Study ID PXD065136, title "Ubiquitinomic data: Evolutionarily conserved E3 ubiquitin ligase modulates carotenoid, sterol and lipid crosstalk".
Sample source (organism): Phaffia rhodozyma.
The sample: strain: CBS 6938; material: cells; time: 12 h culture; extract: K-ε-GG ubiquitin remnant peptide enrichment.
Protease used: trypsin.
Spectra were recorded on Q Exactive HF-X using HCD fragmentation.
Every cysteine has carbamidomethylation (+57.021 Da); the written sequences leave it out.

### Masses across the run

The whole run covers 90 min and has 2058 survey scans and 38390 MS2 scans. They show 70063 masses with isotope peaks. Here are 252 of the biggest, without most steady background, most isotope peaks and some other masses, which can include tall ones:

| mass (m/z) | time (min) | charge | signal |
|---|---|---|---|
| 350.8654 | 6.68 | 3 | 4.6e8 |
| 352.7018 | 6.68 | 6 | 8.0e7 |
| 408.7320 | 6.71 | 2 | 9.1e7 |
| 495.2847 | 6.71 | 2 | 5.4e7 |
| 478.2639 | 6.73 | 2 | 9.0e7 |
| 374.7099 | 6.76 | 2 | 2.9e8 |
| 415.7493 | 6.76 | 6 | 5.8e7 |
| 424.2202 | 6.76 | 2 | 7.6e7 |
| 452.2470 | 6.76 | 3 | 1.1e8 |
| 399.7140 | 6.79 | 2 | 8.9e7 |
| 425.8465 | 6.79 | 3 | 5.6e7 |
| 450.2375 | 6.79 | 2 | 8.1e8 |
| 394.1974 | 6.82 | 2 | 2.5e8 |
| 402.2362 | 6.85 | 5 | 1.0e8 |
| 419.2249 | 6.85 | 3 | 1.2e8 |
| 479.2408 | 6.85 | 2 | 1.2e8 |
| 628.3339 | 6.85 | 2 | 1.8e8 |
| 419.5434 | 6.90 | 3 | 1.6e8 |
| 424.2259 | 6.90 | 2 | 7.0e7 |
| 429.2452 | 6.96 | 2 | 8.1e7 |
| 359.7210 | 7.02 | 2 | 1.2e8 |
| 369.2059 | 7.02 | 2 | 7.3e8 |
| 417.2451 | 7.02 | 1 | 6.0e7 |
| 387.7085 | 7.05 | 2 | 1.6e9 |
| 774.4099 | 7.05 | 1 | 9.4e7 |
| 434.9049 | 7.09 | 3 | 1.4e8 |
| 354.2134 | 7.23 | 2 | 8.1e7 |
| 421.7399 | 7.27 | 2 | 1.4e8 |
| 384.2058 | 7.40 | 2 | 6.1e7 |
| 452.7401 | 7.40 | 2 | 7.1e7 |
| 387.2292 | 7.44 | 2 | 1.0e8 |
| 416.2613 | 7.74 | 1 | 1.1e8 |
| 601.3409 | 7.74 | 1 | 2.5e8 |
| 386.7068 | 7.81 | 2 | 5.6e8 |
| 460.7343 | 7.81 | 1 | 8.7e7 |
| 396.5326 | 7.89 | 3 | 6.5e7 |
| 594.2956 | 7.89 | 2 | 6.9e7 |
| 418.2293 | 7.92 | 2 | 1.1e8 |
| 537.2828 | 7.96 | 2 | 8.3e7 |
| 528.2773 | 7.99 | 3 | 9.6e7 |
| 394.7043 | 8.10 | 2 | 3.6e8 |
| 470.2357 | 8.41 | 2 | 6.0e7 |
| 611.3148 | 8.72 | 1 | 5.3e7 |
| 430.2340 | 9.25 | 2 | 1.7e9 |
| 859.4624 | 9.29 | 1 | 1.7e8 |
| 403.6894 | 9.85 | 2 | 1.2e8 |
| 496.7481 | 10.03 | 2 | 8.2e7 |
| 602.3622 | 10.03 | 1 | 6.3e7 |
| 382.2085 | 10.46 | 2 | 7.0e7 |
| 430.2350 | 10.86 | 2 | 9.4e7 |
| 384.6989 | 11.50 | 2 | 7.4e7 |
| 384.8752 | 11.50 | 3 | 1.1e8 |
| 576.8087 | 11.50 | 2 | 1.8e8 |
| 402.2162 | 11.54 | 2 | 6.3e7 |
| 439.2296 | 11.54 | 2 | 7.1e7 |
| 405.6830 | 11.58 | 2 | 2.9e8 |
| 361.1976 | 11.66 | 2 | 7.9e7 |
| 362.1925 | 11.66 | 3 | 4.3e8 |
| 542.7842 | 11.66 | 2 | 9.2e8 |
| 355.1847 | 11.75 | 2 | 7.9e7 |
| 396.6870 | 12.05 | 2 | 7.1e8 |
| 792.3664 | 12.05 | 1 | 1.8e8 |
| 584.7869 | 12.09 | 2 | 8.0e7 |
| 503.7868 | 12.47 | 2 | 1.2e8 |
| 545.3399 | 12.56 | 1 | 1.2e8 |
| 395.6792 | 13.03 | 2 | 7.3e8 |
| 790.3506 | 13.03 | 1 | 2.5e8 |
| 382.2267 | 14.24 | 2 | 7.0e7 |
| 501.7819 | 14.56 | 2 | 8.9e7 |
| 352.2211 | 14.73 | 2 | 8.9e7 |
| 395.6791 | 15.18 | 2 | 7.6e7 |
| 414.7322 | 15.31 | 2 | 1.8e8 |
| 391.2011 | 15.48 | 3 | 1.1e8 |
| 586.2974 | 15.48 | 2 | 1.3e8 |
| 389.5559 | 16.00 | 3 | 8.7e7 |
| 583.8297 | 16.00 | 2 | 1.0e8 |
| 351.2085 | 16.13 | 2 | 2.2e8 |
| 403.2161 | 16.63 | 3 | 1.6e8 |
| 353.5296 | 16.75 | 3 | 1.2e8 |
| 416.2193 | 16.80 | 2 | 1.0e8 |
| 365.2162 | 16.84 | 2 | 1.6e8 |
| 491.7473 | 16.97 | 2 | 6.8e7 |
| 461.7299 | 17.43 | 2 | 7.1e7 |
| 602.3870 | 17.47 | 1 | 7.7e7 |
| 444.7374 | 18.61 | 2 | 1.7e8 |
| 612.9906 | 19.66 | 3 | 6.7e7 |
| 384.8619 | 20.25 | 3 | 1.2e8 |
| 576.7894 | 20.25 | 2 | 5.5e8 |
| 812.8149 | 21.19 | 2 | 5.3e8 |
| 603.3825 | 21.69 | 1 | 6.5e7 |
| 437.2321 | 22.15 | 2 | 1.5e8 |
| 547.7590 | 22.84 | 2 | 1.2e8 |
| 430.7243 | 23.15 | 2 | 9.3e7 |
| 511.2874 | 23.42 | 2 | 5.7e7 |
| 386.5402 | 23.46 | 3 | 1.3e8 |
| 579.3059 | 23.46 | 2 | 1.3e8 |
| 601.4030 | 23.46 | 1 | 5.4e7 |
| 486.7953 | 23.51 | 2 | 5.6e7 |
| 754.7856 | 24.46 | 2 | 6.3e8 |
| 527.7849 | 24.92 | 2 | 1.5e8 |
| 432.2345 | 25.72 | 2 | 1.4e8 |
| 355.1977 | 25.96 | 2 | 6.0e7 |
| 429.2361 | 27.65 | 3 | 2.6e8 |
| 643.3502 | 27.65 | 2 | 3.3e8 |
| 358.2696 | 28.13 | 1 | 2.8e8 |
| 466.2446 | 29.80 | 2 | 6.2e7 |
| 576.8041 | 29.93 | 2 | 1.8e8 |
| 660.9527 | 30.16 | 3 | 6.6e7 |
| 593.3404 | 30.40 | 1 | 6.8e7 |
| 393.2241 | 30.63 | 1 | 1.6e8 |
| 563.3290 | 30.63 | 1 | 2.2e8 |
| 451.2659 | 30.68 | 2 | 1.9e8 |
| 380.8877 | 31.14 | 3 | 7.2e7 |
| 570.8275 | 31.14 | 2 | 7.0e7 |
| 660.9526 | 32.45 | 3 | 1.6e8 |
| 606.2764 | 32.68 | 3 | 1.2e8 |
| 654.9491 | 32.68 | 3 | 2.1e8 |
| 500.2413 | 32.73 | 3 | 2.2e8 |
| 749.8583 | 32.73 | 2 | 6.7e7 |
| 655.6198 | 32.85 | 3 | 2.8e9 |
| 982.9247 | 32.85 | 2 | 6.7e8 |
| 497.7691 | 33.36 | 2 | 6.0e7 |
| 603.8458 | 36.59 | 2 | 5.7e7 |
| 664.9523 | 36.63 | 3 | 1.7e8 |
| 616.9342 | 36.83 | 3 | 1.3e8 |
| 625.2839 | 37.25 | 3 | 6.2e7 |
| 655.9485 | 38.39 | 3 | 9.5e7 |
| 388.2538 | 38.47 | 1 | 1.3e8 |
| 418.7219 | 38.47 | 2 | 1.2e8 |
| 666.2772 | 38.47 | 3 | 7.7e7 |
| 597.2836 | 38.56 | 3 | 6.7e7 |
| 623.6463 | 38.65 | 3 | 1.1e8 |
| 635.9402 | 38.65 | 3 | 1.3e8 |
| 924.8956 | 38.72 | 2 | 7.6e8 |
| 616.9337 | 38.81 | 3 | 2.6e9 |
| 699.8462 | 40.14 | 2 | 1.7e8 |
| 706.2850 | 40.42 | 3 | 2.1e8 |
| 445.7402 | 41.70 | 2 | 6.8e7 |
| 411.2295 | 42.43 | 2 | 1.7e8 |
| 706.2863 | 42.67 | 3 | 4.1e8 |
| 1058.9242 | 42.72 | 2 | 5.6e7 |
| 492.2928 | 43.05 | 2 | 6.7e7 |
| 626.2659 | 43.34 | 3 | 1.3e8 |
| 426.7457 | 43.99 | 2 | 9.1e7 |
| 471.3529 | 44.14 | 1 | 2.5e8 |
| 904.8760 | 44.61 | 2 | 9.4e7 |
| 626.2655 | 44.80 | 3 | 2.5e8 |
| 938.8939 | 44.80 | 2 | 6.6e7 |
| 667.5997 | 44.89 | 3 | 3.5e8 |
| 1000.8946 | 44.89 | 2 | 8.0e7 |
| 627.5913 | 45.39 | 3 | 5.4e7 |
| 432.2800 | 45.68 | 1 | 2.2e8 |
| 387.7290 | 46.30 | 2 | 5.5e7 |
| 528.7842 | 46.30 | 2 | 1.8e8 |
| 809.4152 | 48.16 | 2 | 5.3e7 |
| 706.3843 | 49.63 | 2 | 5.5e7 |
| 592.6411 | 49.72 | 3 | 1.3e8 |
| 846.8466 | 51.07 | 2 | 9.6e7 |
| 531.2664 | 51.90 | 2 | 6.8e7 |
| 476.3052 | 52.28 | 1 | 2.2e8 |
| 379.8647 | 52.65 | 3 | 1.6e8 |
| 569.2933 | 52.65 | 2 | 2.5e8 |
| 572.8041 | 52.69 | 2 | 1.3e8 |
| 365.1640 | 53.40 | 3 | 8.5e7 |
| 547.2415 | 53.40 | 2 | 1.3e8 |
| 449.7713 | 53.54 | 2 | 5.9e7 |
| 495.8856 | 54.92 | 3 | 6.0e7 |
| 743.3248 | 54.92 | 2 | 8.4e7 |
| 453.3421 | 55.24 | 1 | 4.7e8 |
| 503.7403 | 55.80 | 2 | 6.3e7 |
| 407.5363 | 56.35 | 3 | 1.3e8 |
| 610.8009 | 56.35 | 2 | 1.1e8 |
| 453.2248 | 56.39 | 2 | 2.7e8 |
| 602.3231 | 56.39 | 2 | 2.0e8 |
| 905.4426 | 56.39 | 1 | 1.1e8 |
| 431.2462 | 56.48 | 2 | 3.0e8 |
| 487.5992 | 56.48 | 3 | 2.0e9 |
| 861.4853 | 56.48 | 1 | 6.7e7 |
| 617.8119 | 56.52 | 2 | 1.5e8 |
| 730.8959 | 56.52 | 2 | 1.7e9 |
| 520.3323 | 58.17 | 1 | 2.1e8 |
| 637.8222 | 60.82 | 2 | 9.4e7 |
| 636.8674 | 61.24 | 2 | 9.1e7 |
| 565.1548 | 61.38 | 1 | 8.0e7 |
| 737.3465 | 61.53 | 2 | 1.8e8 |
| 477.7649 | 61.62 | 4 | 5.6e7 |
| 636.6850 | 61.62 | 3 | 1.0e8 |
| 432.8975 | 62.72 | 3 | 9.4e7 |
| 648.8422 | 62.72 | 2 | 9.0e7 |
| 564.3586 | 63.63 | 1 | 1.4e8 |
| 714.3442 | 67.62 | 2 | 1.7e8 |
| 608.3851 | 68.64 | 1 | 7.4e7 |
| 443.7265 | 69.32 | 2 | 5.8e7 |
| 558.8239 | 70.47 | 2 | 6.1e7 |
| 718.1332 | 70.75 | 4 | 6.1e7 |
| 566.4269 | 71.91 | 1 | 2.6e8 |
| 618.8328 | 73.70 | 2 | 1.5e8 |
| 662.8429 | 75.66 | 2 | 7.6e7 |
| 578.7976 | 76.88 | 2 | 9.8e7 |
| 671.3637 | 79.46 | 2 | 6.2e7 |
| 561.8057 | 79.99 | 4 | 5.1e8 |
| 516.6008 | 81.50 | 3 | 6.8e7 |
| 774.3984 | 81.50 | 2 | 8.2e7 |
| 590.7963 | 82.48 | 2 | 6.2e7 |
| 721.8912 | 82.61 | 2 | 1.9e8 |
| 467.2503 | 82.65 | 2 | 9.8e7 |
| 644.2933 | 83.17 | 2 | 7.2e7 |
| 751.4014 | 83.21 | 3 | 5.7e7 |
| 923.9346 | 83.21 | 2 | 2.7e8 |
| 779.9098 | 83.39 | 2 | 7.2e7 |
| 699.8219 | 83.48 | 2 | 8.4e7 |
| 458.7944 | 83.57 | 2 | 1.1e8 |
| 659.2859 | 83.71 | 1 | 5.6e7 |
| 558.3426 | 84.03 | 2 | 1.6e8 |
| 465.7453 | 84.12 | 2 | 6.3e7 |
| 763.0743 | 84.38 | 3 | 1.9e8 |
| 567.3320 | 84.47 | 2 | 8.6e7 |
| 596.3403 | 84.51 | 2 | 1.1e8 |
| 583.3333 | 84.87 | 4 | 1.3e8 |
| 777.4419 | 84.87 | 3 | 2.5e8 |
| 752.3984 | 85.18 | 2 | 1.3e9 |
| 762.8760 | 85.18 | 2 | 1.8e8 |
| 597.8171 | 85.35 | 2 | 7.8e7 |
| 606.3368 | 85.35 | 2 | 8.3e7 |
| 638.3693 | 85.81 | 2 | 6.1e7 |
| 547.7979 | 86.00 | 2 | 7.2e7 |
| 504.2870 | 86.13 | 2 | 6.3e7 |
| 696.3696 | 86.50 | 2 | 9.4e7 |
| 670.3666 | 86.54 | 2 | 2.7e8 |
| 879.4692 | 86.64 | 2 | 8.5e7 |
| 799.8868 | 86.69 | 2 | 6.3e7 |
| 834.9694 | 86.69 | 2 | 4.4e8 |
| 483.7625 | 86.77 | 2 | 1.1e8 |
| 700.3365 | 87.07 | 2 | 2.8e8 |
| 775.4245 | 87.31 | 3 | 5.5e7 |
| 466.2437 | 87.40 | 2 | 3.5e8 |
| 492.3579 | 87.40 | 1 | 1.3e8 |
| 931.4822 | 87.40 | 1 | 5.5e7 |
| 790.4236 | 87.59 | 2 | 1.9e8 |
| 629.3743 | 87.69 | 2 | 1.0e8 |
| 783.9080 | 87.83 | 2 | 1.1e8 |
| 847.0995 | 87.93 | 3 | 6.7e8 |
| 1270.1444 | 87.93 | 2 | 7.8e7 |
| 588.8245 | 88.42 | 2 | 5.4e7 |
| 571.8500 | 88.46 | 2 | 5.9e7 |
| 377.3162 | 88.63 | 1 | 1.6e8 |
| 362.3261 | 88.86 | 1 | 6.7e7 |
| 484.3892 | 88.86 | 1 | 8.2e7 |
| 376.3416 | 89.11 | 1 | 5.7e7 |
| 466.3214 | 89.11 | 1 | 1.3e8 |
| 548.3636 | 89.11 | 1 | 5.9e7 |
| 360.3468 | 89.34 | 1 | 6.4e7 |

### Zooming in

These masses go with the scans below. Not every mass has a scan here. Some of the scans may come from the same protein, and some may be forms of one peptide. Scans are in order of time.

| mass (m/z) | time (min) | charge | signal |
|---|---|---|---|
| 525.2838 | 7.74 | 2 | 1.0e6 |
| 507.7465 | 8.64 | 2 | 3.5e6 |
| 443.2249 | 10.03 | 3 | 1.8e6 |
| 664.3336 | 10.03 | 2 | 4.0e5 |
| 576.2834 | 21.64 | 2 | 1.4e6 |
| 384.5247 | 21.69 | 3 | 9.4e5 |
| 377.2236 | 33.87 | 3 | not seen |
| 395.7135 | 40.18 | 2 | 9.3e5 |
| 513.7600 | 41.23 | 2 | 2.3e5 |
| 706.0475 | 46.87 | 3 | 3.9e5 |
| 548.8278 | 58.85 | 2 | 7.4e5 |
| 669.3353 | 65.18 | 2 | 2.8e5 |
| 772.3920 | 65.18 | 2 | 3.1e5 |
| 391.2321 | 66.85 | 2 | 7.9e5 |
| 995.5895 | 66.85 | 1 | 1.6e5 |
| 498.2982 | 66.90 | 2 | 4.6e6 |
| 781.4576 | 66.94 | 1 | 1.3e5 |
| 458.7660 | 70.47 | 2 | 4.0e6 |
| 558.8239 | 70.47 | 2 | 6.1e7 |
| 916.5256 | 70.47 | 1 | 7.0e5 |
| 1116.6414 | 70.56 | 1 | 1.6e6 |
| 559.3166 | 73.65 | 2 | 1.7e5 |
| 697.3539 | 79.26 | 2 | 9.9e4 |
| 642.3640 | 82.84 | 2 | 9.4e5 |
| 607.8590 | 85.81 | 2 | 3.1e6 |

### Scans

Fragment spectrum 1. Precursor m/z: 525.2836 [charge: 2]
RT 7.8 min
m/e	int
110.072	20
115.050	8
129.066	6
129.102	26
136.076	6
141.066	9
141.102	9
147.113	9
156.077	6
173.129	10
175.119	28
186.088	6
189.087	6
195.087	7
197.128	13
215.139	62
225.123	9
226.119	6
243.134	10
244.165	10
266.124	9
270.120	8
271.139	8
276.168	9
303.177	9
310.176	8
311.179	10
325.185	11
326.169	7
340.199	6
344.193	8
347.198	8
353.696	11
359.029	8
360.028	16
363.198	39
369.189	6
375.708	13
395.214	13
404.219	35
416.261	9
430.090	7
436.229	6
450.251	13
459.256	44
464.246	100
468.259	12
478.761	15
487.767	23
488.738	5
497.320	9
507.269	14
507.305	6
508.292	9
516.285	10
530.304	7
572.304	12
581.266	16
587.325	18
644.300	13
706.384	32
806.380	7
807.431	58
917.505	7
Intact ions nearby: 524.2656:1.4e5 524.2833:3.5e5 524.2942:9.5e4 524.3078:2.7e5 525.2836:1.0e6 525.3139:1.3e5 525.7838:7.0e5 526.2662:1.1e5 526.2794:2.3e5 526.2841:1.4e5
Peak labels:
175.119 y1
189.087 internal-TS
215.139 a2
225.123 b2-H2O
243.134 b2
276.168 y2
326.169 b3-H2O
344.193 internal-TK(+114.04)
353.696 y5^2+
363.198 y3
395.214 y6-H2O^2+
404.219 y6^2+
464.246 y4
706.384 y5
807.431 y6
Call: ELTK(+114.04)TSTR
P(correct): 0.99

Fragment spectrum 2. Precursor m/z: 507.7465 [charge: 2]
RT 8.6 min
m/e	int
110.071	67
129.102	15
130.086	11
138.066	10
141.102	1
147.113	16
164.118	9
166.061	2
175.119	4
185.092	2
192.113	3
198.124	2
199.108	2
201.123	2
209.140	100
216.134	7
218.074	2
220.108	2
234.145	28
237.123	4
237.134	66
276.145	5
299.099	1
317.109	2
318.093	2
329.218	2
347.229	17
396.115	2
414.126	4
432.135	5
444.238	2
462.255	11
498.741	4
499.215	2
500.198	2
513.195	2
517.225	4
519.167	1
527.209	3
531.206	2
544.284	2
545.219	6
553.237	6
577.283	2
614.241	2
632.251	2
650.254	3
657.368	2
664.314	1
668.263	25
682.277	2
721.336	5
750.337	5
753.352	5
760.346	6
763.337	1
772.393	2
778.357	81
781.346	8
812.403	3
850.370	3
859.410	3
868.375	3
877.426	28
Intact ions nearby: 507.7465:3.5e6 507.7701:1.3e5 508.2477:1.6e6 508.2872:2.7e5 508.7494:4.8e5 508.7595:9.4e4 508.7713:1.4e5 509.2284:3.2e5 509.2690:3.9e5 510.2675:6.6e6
Peak labels:
110.071 imm H
129.102 y1-H2O
130.086 y1-NH3
147.113 y1
201.123 internal-LS
209.140 a2
216.134 y2-H2O
234.145 y2
237.134 b2
276.145 b3-H2O
317.109 internal-GGSD
318.093 internal-SDD
329.218 y3-H2O
347.229 y3
462.255 y4
498.741 p-H2O^2+
553.237 b6
577.283 y5
650.254 b7-H2O
664.314 y6
668.263 b7
721.336 y7
753.352 a8
760.346 y8-H2O
763.337 b8-H2O
778.357 y8
781.346 b8
850.370 b9-H2O
859.410 y9-H2O
868.375 b9
877.426 y9
Call: HVGGSDDLSK
P(correct): 0.99

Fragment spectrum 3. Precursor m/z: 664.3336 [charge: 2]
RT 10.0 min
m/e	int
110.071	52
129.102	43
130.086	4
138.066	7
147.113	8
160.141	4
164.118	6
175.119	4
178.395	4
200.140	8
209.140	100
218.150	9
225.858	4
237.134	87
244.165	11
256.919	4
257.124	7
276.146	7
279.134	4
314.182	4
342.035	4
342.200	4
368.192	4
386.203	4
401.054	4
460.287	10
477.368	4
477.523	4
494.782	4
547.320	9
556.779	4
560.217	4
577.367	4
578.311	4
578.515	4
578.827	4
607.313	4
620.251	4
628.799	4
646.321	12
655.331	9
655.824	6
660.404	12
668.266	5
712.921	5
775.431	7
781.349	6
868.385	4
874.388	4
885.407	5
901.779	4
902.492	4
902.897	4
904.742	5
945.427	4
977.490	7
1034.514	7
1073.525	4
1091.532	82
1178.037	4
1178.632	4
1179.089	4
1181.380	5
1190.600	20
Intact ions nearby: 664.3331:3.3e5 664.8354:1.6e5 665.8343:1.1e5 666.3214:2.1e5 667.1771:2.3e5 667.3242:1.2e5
Relative to scan 2, the neutral mass is about 313.17 Da heavier. Recurring here: scan 2's b2, b7, b8, b9 and y1. Moved by the same mass: scan 2's y2 to 547.320 (y4 here), y3 to 660.404 (y5 here), y4 to 775.431 (y6 here), y6 to 977.490 (y8 here), y7 to 1034.514 (y9 here).
Peak labels:
110.071 imm H
129.102 y1-H2O
130.086 y1-NH3
147.113 y1
200.140 y2-H2O
209.140 a2
218.150 y2
237.134 b2
276.146 b3-H2O
314.182 internal-K(+114.04)A
460.287 y3
547.320 y4
655.331 p-H2O^2+
655.824 p-NH3^2+
660.404 y5
668.266 b7
775.431 y6
781.349 b8
868.385 b9
977.490 y8
1034.514 y9
1073.525 y10-H2O
1091.532 y10
1190.600 y11
Call: HVGGSDDLSK(+114.04)AK
P(correct): 0.99

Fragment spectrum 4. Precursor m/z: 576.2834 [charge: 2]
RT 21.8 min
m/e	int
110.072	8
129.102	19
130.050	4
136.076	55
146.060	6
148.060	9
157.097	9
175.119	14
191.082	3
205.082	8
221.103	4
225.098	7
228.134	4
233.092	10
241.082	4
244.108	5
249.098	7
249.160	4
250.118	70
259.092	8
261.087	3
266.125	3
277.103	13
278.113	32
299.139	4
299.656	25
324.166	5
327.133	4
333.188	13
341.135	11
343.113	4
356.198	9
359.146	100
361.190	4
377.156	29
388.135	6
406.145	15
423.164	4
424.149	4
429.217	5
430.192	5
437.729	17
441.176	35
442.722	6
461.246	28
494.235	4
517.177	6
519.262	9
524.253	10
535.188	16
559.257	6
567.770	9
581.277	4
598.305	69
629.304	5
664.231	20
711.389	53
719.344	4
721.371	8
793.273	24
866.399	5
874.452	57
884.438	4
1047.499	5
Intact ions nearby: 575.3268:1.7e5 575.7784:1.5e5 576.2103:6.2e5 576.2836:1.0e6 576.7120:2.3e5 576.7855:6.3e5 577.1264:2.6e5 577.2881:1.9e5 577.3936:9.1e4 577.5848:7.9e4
Peak labels:
110.072 imm H
136.076 imm Y
175.119 y1
250.118 a2
261.087 b2-NH3
266.125 internal-HQ
278.113 b2
299.139 internal-YY-CO
299.656 y5^2+
327.133 internal-YY
333.188 y3
356.198 y6^2+
423.164 b3-H2O
424.149 b3-NH3
429.217 y7-NH3^2+
437.729 y7^2+
441.176 b3
461.246 y4
519.262 y8^2+
567.770 p-NH3^2+
581.277 y5-NH3
598.305 y5
711.389 y6
874.452 y7
Call: NYYLHQSAR
P(correct): 0.99

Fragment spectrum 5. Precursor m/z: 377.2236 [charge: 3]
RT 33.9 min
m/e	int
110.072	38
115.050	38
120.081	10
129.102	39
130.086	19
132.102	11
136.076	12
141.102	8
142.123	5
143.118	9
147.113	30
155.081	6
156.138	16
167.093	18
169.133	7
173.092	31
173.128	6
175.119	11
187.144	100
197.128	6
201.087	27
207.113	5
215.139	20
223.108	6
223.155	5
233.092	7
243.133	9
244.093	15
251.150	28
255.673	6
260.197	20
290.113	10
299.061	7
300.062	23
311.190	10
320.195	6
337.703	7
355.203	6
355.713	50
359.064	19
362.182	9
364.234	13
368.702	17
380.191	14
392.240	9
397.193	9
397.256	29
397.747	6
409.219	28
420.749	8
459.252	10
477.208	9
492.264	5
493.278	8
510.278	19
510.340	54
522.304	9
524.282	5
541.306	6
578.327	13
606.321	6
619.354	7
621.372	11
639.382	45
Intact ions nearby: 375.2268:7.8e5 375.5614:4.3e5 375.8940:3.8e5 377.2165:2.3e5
Peak labels: nothing assigned
Call: no reliable match

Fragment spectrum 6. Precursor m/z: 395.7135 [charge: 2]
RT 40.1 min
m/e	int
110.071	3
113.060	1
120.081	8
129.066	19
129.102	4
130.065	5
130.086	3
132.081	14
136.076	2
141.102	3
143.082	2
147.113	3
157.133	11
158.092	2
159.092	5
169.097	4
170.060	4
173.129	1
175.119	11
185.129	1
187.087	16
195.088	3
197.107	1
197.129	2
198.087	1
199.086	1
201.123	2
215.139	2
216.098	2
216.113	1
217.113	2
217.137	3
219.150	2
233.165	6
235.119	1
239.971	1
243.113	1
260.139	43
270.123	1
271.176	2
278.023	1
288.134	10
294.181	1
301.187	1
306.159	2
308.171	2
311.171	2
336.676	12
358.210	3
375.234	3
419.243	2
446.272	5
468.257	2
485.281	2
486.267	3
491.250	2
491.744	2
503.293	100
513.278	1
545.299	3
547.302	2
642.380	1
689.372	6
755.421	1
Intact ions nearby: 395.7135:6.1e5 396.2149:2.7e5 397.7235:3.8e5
Peak labels:
129.066 internal-GA
158.092 y1-NH3
159.092 imm W
173.129 internal-SL-CO
175.119 y1
198.087 internal-GAS-H2O
201.123 internal-SL
216.098 internal-GAS
260.139 a2
270.123 b2-H2O
271.176 y2-NH3
288.134 b2
336.676 y6-NH3^2+
358.210 y3-NH3
375.234 y3
446.272 y4
485.281 y5-H2O
486.267 y5-NH3
503.293 y5
689.372 y6
Call: TWGASLR
P(correct): 0.99

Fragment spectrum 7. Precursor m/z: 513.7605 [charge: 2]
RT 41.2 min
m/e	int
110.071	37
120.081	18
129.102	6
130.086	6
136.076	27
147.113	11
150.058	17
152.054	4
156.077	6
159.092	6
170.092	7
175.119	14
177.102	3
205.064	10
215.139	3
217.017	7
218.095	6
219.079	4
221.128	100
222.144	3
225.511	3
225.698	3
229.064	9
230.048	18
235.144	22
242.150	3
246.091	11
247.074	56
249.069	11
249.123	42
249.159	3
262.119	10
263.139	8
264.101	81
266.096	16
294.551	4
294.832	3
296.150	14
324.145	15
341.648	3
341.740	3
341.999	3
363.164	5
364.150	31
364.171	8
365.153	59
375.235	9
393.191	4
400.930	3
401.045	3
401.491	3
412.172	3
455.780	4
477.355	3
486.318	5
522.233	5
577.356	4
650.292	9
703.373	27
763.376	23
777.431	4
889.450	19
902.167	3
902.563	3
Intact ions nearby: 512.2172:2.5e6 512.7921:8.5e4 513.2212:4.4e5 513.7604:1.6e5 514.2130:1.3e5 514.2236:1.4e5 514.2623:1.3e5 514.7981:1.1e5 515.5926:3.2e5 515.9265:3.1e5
Peak labels:
110.071 imm H
159.092 imm W
175.119 y1
296.150 a2
324.145 b2
375.235 y3
703.373 y7
889.450 y8
Call: HWGVGDSLR
P(correct): 0.98

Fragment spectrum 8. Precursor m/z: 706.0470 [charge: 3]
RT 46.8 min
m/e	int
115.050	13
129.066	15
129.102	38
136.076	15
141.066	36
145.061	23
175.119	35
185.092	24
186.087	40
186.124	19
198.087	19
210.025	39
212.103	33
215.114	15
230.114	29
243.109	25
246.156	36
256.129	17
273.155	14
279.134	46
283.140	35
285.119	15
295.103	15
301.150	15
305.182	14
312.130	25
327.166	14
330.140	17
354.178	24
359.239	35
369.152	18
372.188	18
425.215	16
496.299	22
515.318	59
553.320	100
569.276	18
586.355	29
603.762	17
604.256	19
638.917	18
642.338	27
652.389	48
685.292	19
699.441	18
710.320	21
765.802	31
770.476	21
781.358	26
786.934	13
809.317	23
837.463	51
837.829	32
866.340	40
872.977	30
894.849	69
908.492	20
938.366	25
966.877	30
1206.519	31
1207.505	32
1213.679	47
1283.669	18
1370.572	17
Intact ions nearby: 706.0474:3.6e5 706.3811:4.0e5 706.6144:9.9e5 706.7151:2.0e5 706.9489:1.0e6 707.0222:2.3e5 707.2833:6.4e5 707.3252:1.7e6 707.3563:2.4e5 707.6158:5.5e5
Peak labels:
129.066 b2
129.102 y1-H2O
212.103 b3-H2O
230.114 b3
273.155 a4
283.140 b4-H2O
301.150 b4
305.182 y3
354.178 b5-H2O
372.188 b5
425.215 b6-H2O
515.318 y5
586.355 y6
699.441 y7
770.476 y8
786.934 y17^2+
837.463 y18^2+
872.977 y19^2+
908.492 y20^2+
1213.679 y13
Call: GATAAATSSGKPSTSAALAPLASK
P(correct): 0.99

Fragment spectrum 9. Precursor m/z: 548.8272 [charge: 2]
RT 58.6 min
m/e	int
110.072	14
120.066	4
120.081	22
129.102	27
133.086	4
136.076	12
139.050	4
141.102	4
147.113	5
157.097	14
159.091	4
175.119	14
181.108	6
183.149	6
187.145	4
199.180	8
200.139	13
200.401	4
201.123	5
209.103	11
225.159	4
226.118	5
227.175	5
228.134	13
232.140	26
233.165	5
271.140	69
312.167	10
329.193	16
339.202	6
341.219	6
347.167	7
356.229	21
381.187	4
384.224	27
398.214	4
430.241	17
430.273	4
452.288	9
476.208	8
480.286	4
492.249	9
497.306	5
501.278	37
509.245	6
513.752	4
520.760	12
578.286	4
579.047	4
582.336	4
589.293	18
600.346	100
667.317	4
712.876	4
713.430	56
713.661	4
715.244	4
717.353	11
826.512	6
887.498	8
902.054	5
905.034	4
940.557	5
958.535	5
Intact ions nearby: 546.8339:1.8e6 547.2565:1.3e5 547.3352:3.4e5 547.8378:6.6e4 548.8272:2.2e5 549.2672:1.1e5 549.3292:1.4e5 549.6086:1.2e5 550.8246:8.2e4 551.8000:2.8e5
Peak labels:
129.102 a2
157.097 b2
175.119 y1
199.180 internal-LI-CO
200.139 internal-NL-CO
227.175 internal-LI
228.134 internal-NL
232.140 y2
271.140 b3
312.167 y3-NH3
329.193 y3
341.219 internal-NLI
356.229 a4
384.224 b4
430.241 y4
480.286 b5-NH3
497.306 b5
501.278 y5
582.336 y6-H2O
600.346 y6
713.430 y7
826.512 y8
940.557 y9
Call: GVNLIVATPGR
P(correct): 0.99

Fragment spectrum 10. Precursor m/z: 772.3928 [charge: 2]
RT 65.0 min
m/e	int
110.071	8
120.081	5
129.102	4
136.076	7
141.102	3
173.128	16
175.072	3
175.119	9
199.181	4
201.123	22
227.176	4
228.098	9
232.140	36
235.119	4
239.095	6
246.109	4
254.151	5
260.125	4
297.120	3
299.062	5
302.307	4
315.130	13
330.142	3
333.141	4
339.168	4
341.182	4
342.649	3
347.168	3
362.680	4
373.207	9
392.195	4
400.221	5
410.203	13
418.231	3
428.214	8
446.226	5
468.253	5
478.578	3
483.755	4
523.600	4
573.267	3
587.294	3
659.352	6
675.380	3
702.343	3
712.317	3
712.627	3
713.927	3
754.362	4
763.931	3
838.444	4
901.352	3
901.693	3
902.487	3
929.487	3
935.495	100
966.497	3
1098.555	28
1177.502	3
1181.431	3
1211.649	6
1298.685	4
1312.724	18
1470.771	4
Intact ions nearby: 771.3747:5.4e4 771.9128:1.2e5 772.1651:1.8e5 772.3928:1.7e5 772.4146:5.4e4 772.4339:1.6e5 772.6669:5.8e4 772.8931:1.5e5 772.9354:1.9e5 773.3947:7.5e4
Peak labels:
136.076 imm Y
173.128 internal-SL-CO
175.072 b2
175.119 y1
201.123 internal-SL
228.098 b3-H2O
246.109 b3
315.130 b4-H2O
333.141 b4
418.231 a5
428.214 b5-H2O
446.226 b5
468.253 y9^2+
675.380 y7
838.444 y8
935.495 y9
1098.555 y10
1211.649 y11
1298.685 y12
Call: SSASLYPYSSAAIAR
P(correct): 0.99

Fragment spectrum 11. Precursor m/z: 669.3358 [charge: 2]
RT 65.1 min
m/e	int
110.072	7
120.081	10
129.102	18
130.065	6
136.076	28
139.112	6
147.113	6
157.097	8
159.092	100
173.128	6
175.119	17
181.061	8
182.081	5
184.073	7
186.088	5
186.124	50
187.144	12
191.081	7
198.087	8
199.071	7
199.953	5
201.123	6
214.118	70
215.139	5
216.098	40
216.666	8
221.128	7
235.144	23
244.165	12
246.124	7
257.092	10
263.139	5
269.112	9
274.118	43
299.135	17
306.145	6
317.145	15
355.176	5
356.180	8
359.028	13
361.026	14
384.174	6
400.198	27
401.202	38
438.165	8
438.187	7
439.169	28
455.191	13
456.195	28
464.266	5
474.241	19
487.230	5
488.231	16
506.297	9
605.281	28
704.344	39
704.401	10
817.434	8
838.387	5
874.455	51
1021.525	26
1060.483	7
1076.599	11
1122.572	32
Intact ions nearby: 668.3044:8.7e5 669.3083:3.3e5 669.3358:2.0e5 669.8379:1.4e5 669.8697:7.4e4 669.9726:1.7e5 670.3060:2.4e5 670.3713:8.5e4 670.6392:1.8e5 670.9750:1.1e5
Peak labels:
120.081 imm F
175.119 y1
186.088 internal-GGA
198.087 b2-H2O
199.071 b2-NH3
216.098 b2
299.135 b3-H2O
306.145 internal-TFG
317.145 b3
400.198 y4-NH3
474.241 y5
605.281 y6
704.344 y7
817.434 y8
874.455 y9
1021.525 y10
1122.572 y11
Call: SQTFGIVMGGANR
P(correct): 0.99

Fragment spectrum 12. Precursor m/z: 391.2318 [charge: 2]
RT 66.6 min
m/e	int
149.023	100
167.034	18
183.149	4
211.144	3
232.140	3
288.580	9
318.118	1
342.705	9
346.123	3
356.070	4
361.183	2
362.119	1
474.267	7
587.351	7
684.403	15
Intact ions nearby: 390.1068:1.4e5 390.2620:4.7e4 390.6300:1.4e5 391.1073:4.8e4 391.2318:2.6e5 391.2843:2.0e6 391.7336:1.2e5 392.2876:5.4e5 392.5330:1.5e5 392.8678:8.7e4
Peak labels:
232.140 y2
342.705 y6^2+
361.183 y3
474.267 y4
587.351 y5
684.403 y6
Call: PPLLEGR
P(correct): 0.99

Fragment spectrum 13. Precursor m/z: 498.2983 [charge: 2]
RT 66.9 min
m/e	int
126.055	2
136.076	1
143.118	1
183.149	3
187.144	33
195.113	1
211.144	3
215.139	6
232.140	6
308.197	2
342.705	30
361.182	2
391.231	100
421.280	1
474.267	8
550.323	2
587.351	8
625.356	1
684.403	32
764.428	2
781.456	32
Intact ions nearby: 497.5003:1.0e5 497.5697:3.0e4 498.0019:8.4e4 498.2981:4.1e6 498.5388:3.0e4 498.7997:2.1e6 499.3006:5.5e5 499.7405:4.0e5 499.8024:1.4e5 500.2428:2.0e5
Relative to scan 12, this peptide measures about 214.13 Da heavier. Shared peaks include scan 12's y2, y3, y4, y5, y6 and y6^2+.
Peak labels:
183.149 internal-IP-CO
187.144 a2
195.113 internal-PP
211.144 internal-IP
215.139 b2
232.140 y2
308.197 internal-IPP
342.705 y6^2+
361.182 y3
391.231 y7^2+
421.280 internal-IPPL
474.267 y4
550.323 internal-PPLLE
587.351 y5
684.403 y6
764.428 y7-NH3
781.456 y7
Call: TIPPLLEGR
P(correct): 0.99

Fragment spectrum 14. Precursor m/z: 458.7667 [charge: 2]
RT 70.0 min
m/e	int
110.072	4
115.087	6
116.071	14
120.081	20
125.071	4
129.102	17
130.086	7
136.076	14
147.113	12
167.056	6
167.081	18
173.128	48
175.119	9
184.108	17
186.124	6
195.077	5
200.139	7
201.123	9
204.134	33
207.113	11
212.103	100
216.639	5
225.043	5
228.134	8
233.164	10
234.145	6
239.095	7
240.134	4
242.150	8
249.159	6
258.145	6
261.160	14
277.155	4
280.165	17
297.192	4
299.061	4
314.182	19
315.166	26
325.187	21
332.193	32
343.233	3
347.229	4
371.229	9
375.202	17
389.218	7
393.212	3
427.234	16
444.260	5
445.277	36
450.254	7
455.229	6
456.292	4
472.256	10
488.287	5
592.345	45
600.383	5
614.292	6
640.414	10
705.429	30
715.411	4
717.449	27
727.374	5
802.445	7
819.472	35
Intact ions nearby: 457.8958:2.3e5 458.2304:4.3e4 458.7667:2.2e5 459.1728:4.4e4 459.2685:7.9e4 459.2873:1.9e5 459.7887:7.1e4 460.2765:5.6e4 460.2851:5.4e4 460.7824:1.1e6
Peak labels:
120.081 imm F
129.102 y1-H2O
130.086 y1-NH3
147.113 y1
184.108 a2
186.124 y2-H2O
195.077 b2-NH3
200.139 internal-NI-CO
204.134 y2
212.103 b2
228.134 internal-NI
233.164 internal-IF-CO
242.150 internal-IQ
261.160 internal-IF
297.192 a3
314.182 y3-H2O
315.166 y3-NH3
325.187 b3
332.193 y3
375.202 internal-NIF
389.218 internal-FIQ
444.260 a4
445.277 y4
450.254 p-NH3^2+
455.229 b4-NH3
472.256 b4
488.287 internal-NIFI
592.345 y5
705.429 y6
802.445 y7-NH3
819.472 y7
Call: PNIFIQGK
P(correct): 0.99

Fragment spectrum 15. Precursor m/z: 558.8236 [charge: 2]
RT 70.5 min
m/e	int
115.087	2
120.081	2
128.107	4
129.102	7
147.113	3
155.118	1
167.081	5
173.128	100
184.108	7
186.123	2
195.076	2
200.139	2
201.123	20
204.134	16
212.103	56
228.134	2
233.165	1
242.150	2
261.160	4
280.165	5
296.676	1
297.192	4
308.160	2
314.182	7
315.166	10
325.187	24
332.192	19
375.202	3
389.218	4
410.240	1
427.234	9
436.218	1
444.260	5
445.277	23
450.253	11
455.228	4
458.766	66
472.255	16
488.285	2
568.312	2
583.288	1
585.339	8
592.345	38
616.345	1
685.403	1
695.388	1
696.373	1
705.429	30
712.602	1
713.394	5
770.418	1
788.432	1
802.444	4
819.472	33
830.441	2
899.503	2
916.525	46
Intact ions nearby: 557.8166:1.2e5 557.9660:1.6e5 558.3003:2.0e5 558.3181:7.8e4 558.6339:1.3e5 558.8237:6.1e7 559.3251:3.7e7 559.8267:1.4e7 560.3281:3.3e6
Against scan 14, this peptide measures about 200.11 Da heavier. The two peak together, so the shorter may have broken off the longer in the ion source. Recurring here: that scan's y1, y2, y3, y4, y5, y6 and y7.
Peak labels:
120.081 imm F
129.102 y1-H2O
147.113 y1
173.128 a2
184.108 internal-PN-CO
186.123 y2-H2O
200.139 internal-NI-CO
201.123 b2
204.134 y2
212.103 internal-PN
228.134 internal-NI
233.165 internal-IF-CO
242.150 internal-IQ
261.160 internal-IF
280.165 b3-H2O
296.676 y5^2+
314.182 y3-H2O
315.166 y3-NH3
325.187 internal-PNI
332.192 y3
375.202 internal-NIF
389.218 internal-FIQ
410.240 y7^2+
445.277 y4
450.253 y8-NH3^2+
458.766 y8^2+
472.255 internal-PNIF
488.285 internal-NIFI
585.339 internal-PNIFI
592.345 y5
705.429 y6
713.394 internal-PNIFIQ
802.444 y7-NH3
819.472 y7
899.503 y8-NH3
916.525 y8
Call: TVPNIFIQGK
P(correct): 0.99

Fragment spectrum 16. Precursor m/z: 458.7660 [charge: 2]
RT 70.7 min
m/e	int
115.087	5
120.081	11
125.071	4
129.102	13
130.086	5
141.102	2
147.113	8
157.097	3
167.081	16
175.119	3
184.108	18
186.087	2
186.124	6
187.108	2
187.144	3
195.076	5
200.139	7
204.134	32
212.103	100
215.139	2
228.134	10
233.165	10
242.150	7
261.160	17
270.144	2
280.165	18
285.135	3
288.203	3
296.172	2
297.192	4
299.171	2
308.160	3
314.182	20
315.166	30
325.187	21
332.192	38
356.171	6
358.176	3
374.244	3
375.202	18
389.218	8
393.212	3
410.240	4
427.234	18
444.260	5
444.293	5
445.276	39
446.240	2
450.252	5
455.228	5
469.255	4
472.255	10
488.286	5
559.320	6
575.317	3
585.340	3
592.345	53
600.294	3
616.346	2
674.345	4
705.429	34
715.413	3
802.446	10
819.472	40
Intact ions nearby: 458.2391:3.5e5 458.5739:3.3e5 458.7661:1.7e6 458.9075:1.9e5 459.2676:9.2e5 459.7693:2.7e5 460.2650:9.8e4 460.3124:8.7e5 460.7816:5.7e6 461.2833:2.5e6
The same precursor as scan 14. Recurring here: scan 14's b4, y1, y2, y3, y4, y5, y6 and y7.
Peak labels:
120.081 imm F
129.102 y1-H2O
130.086 y1-NH3
147.113 y1
184.108 a2
186.087 internal-QG
186.124 y2-H2O
187.108 y2-NH3
195.076 b2-NH3
200.139 internal-NI-CO
204.134 y2
212.103 b2
228.134 internal-NI
233.165 internal-IF-CO
242.150 internal-IQ
261.160 internal-IF
297.192 a3
299.171 internal-IQG
308.160 b3-NH3
314.182 y3-H2O
315.166 y3-NH3
325.187 b3
332.192 y3
374.244 internal-IFI
375.202 internal-NIF
389.218 internal-FIQ
410.240 y7^2+
444.260 a4
445.276 y4
446.240 internal-FIQG
450.252 p-NH3^2+
455.228 b4-NH3
472.255 b4
488.286 internal-NIFI
575.317 y5-NH3
585.340 b5
592.345 y5
705.429 y6
802.446 y7-NH3
819.472 y7
Call: PNIFIQGK
P(correct): 0.99

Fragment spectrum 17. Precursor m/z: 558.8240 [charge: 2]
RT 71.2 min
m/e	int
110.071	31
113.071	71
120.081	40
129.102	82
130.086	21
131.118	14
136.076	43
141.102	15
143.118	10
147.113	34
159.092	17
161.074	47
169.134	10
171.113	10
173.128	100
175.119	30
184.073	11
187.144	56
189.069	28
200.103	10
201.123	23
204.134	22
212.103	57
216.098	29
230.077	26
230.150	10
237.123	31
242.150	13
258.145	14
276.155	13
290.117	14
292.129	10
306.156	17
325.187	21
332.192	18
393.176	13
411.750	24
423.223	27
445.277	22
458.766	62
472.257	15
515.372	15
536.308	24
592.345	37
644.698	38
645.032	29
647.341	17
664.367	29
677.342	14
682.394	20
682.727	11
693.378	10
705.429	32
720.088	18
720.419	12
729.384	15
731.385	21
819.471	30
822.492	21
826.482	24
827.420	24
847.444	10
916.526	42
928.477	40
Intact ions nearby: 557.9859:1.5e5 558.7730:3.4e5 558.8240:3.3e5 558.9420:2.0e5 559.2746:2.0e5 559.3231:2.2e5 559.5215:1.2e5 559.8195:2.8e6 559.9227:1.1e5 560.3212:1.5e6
Same precursor as scan 15. Shared peaks include that scan's y2, y3, y4, y5, y6, y7, y8 and y8^2+.
Peak labels:
120.081 imm F
129.102 y1-H2O
130.086 y1-NH3
147.113 y1
173.128 a2
201.123 b2
204.134 y2
325.187 internal-PNI
332.192 y3
445.277 y4
458.766 y8^2+
472.257 internal-PNIF
592.345 y5
705.429 y6
819.471 y7
916.526 y8
Call: TVPNIFIQGK
P(correct): 0.99

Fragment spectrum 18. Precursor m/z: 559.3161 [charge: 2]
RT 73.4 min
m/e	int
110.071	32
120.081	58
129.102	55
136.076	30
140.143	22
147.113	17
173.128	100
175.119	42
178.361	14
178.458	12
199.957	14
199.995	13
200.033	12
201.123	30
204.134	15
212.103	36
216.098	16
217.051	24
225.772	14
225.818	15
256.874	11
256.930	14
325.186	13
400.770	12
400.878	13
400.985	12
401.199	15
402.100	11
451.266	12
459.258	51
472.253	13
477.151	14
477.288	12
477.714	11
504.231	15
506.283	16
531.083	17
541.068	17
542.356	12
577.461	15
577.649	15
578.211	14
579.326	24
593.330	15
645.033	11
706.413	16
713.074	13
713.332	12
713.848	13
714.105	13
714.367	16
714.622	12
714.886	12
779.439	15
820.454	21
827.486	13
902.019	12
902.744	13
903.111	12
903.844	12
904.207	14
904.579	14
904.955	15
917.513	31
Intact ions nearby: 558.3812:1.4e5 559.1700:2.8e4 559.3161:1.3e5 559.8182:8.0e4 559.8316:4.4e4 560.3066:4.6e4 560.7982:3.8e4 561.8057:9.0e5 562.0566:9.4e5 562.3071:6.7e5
Against scan 17, the neutral mass is about 0.98 Da heavier. Shared peaks include that scan's b2, y1 and y2. Moved by the same mass, divided by the ion's charge: scan 17's y5 to 593.330, y6 to 706.413, y7 to 820.454, y8 to 917.513, y8^2+ to 459.258.
Peak labels:
120.081 imm F
129.102 y1-H2O
147.113 y1
173.128 a2
201.123 b2
204.134 y2
325.186 internal-PNI
459.258 y8^2+
472.253 internal-PNIF
593.330 y5
706.413 y6
820.454 y7
917.513 y8
Call: TVPNIFIQ(+0.98)GK
P(correct): 0.95

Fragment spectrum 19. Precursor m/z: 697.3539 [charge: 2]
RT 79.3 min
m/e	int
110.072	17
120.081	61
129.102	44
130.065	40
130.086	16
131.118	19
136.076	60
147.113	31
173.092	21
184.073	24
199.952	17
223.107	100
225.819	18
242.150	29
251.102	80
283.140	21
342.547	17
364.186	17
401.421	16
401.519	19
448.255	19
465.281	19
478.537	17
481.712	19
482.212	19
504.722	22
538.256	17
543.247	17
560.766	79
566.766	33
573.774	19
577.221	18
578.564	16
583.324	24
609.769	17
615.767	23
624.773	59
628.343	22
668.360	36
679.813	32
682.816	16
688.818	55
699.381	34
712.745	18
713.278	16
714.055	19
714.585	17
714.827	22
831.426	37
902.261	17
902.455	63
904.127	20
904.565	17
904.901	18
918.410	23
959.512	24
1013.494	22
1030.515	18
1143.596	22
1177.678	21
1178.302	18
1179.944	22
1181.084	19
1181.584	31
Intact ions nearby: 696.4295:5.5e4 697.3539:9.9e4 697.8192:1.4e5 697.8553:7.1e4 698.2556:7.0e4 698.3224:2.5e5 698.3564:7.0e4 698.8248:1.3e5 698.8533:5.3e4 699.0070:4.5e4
Peak labels:
129.102 y1-H2O
130.086 y1-NH3
136.076 imm Y
147.113 y1
223.107 a2
251.102 b2
364.186 b3
668.360 y6
831.426 y7
902.455 y8
1013.494 y9-NH3
1030.515 y9
1143.596 y10
Call: SYLQAYASYSLK
P(correct): 0.99

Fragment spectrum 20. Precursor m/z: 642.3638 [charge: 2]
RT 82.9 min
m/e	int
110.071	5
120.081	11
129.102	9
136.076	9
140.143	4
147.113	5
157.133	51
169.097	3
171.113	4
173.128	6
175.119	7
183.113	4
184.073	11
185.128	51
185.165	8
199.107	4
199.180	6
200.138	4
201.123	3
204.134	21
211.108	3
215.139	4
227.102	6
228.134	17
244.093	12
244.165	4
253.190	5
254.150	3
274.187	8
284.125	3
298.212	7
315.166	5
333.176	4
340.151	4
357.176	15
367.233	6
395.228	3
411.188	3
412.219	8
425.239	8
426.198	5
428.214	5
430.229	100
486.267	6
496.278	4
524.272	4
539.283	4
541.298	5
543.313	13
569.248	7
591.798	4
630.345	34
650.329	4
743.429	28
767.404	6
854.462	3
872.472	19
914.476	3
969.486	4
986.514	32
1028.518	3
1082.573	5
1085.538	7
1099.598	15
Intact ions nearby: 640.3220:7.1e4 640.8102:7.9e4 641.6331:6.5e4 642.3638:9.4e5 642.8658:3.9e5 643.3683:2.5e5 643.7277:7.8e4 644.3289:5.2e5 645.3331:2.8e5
Peak labels:
129.102 y1-H2O
147.113 y1
157.133 a2
173.128 internal-LS-CO
183.113 internal-LS-H2O
185.128 b2
199.107 internal-PE-CO
200.138 internal-LN-CO
201.123 internal-LS
204.134 y2
227.102 internal-PE
228.134 internal-LN
244.093 internal-NE
284.125 internal-PEG
298.212 b3
315.166 y3-H2O
333.176 y3
357.176 internal-LNE
395.228 b4-NH3
412.219 y4-H2O
430.229 y4
524.272 b5-NH3
541.298 b5
543.313 y5
630.345 y6
743.429 y7
854.462 y8-H2O
872.472 y8
969.486 y9-NH3
986.514 y9
1082.573 y10-NH3
1099.598 y10
Call: ALLNELSLPEGK
P(correct): 0.99

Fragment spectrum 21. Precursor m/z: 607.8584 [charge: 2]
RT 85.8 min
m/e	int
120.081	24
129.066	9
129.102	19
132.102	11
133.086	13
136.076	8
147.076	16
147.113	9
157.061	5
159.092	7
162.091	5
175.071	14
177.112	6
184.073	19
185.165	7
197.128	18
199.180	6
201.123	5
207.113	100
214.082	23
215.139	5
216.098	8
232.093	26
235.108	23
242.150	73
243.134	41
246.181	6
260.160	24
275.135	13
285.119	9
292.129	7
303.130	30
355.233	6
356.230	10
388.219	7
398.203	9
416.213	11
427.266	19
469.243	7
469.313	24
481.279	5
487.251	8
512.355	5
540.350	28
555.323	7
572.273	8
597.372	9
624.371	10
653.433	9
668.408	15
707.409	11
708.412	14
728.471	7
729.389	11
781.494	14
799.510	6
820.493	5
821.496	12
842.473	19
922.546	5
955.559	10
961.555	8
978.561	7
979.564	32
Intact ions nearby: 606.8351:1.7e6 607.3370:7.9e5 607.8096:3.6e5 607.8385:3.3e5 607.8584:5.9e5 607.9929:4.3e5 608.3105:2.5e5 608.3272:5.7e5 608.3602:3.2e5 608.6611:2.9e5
Peak labels:
132.102 y1
147.076 a2
157.061 b2-H2O
175.071 b2
214.082 b3-H2O
216.098 internal-SGA
232.093 b3
242.150 y2-H2O
243.134 y2-NH3
260.160 y2
275.135 a4
285.119 b4-H2O
303.130 b4
355.233 y3-H2O
388.219 a5
398.203 b5-H2O
416.213 b5
427.266 internal-LAK(+114.04)
469.243 b6-H2O
469.313 internal-K(+114.04)LI
487.251 b6
540.350 internal-LAK(+114.04)L
597.372 internal-K(+114.04)LIQ
728.471 y5
729.389 b7
799.510 y6
842.473 b8
955.559 b9
Call: SSGALAK(+114.04)LIQI
P(correct): 0.99

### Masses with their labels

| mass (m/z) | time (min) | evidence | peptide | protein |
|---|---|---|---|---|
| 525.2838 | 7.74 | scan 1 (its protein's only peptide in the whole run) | ELTK(+114.04)TSTR | K potassium transporter (A0A0F7SGK3) (rests on one peptide) |
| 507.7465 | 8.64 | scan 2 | HVGGSDDLSK | glutathione peroxidase (A0A0F7SSF3) |
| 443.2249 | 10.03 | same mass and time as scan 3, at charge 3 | HVGGSDDLSK(+114.04)AK | glutathione peroxidase (A0A0F7SSF3) |
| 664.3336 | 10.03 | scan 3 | HVGGSDDLSK(+114.04)AK | glutathione peroxidase (A0A0F7SSF3) |
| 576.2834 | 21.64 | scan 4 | NYYLHQSAR | ATP-dependent RNA helicase (A0A0F7SG13) |
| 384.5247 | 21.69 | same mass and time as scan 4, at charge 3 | NYYLHQSAR | ATP-dependent RNA helicase (A0A0F7SG13) |
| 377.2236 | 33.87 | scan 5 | unknown | - |
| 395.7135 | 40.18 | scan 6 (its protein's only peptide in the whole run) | TWGASLR | Predicted methyltransferase (A0A0F7SSV3) (rests on one peptide) |
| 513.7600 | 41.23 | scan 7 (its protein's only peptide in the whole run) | HWGVGDSLR | Uncharacterized protein (A0A0F7SL24) (rests on one peptide) |
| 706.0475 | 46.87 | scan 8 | GATAAATSSGKPSTSAALAPLASK | ATP-dependent RNA helicase (A0A0F7SG13) |
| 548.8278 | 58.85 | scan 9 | GVNLIVATPGR | ATP-dependent RNA helicase (A0A0F7SG13) |
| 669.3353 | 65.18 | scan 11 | SQTFGIVMGGANR | ATP-dependent RNA helicase (A0A0F7SG13) |
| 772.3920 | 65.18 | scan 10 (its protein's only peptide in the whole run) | SSASLYPYSSAAIAR | Uncharacterized protein (A0A0F7SXP8) (rests on one peptide) |
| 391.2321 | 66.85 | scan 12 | PPLLEGR | ATP-dependent RNA helicase (A0A0F7SG13) |
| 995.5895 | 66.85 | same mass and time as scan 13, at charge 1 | TIPPLLEGR | ATP-dependent RNA helicase (A0A0F7SG13) |
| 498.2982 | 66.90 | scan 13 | TIPPLLEGR | ATP-dependent RNA helicase (A0A0F7SG13) |
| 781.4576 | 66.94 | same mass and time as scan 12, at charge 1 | PPLLEGR | ATP-dependent RNA helicase (A0A0F7SG13) |
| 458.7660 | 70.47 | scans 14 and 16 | PNIFIQGK | glutathione peroxidase (A0A0F7SSF3) |
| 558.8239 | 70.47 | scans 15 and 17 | TVPNIFIQGK | glutathione peroxidase (A0A0F7SSF3) |
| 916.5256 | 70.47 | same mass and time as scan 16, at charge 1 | PNIFIQGK | glutathione peroxidase (A0A0F7SSF3) |
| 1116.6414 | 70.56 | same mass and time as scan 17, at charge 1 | TVPNIFIQGK | glutathione peroxidase (A0A0F7SSF3) |
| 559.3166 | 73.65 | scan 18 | TVPNIFIQ(+0.98)GK | glutathione peroxidase (A0A0F7SSF3) |
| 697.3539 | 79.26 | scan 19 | SYLQAYASYSLK | ATP-dependent RNA helicase (A0A0F7SG13) |
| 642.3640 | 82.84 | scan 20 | ALLNELSLPEGK | glutathione peroxidase (A0A0F7SSF3) |
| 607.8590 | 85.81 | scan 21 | SSGALAK(+114.04)LIQI | glutathione peroxidase (A0A0F7SSF3) |

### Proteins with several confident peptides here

- Scans 2, 3, 14, 15, 16, 17, 18, 20 and 21: 6 peptides of glutathione peroxidase (A0A0F7SSF3, Phaffia rhodozyma). These scans cover residues 34-45 and 73-105 of its 105 residues.
- Scans 4, 8, 9, 11, 12, 13 and 19: 7 peptides of ATP-dependent RNA helicase (A0A0F7SG13, Phaffia rhodozyma). These scans cover residues 34-57, 139-147, 209-221, 231-241, 502-510 and 515-526 of its 890 residues.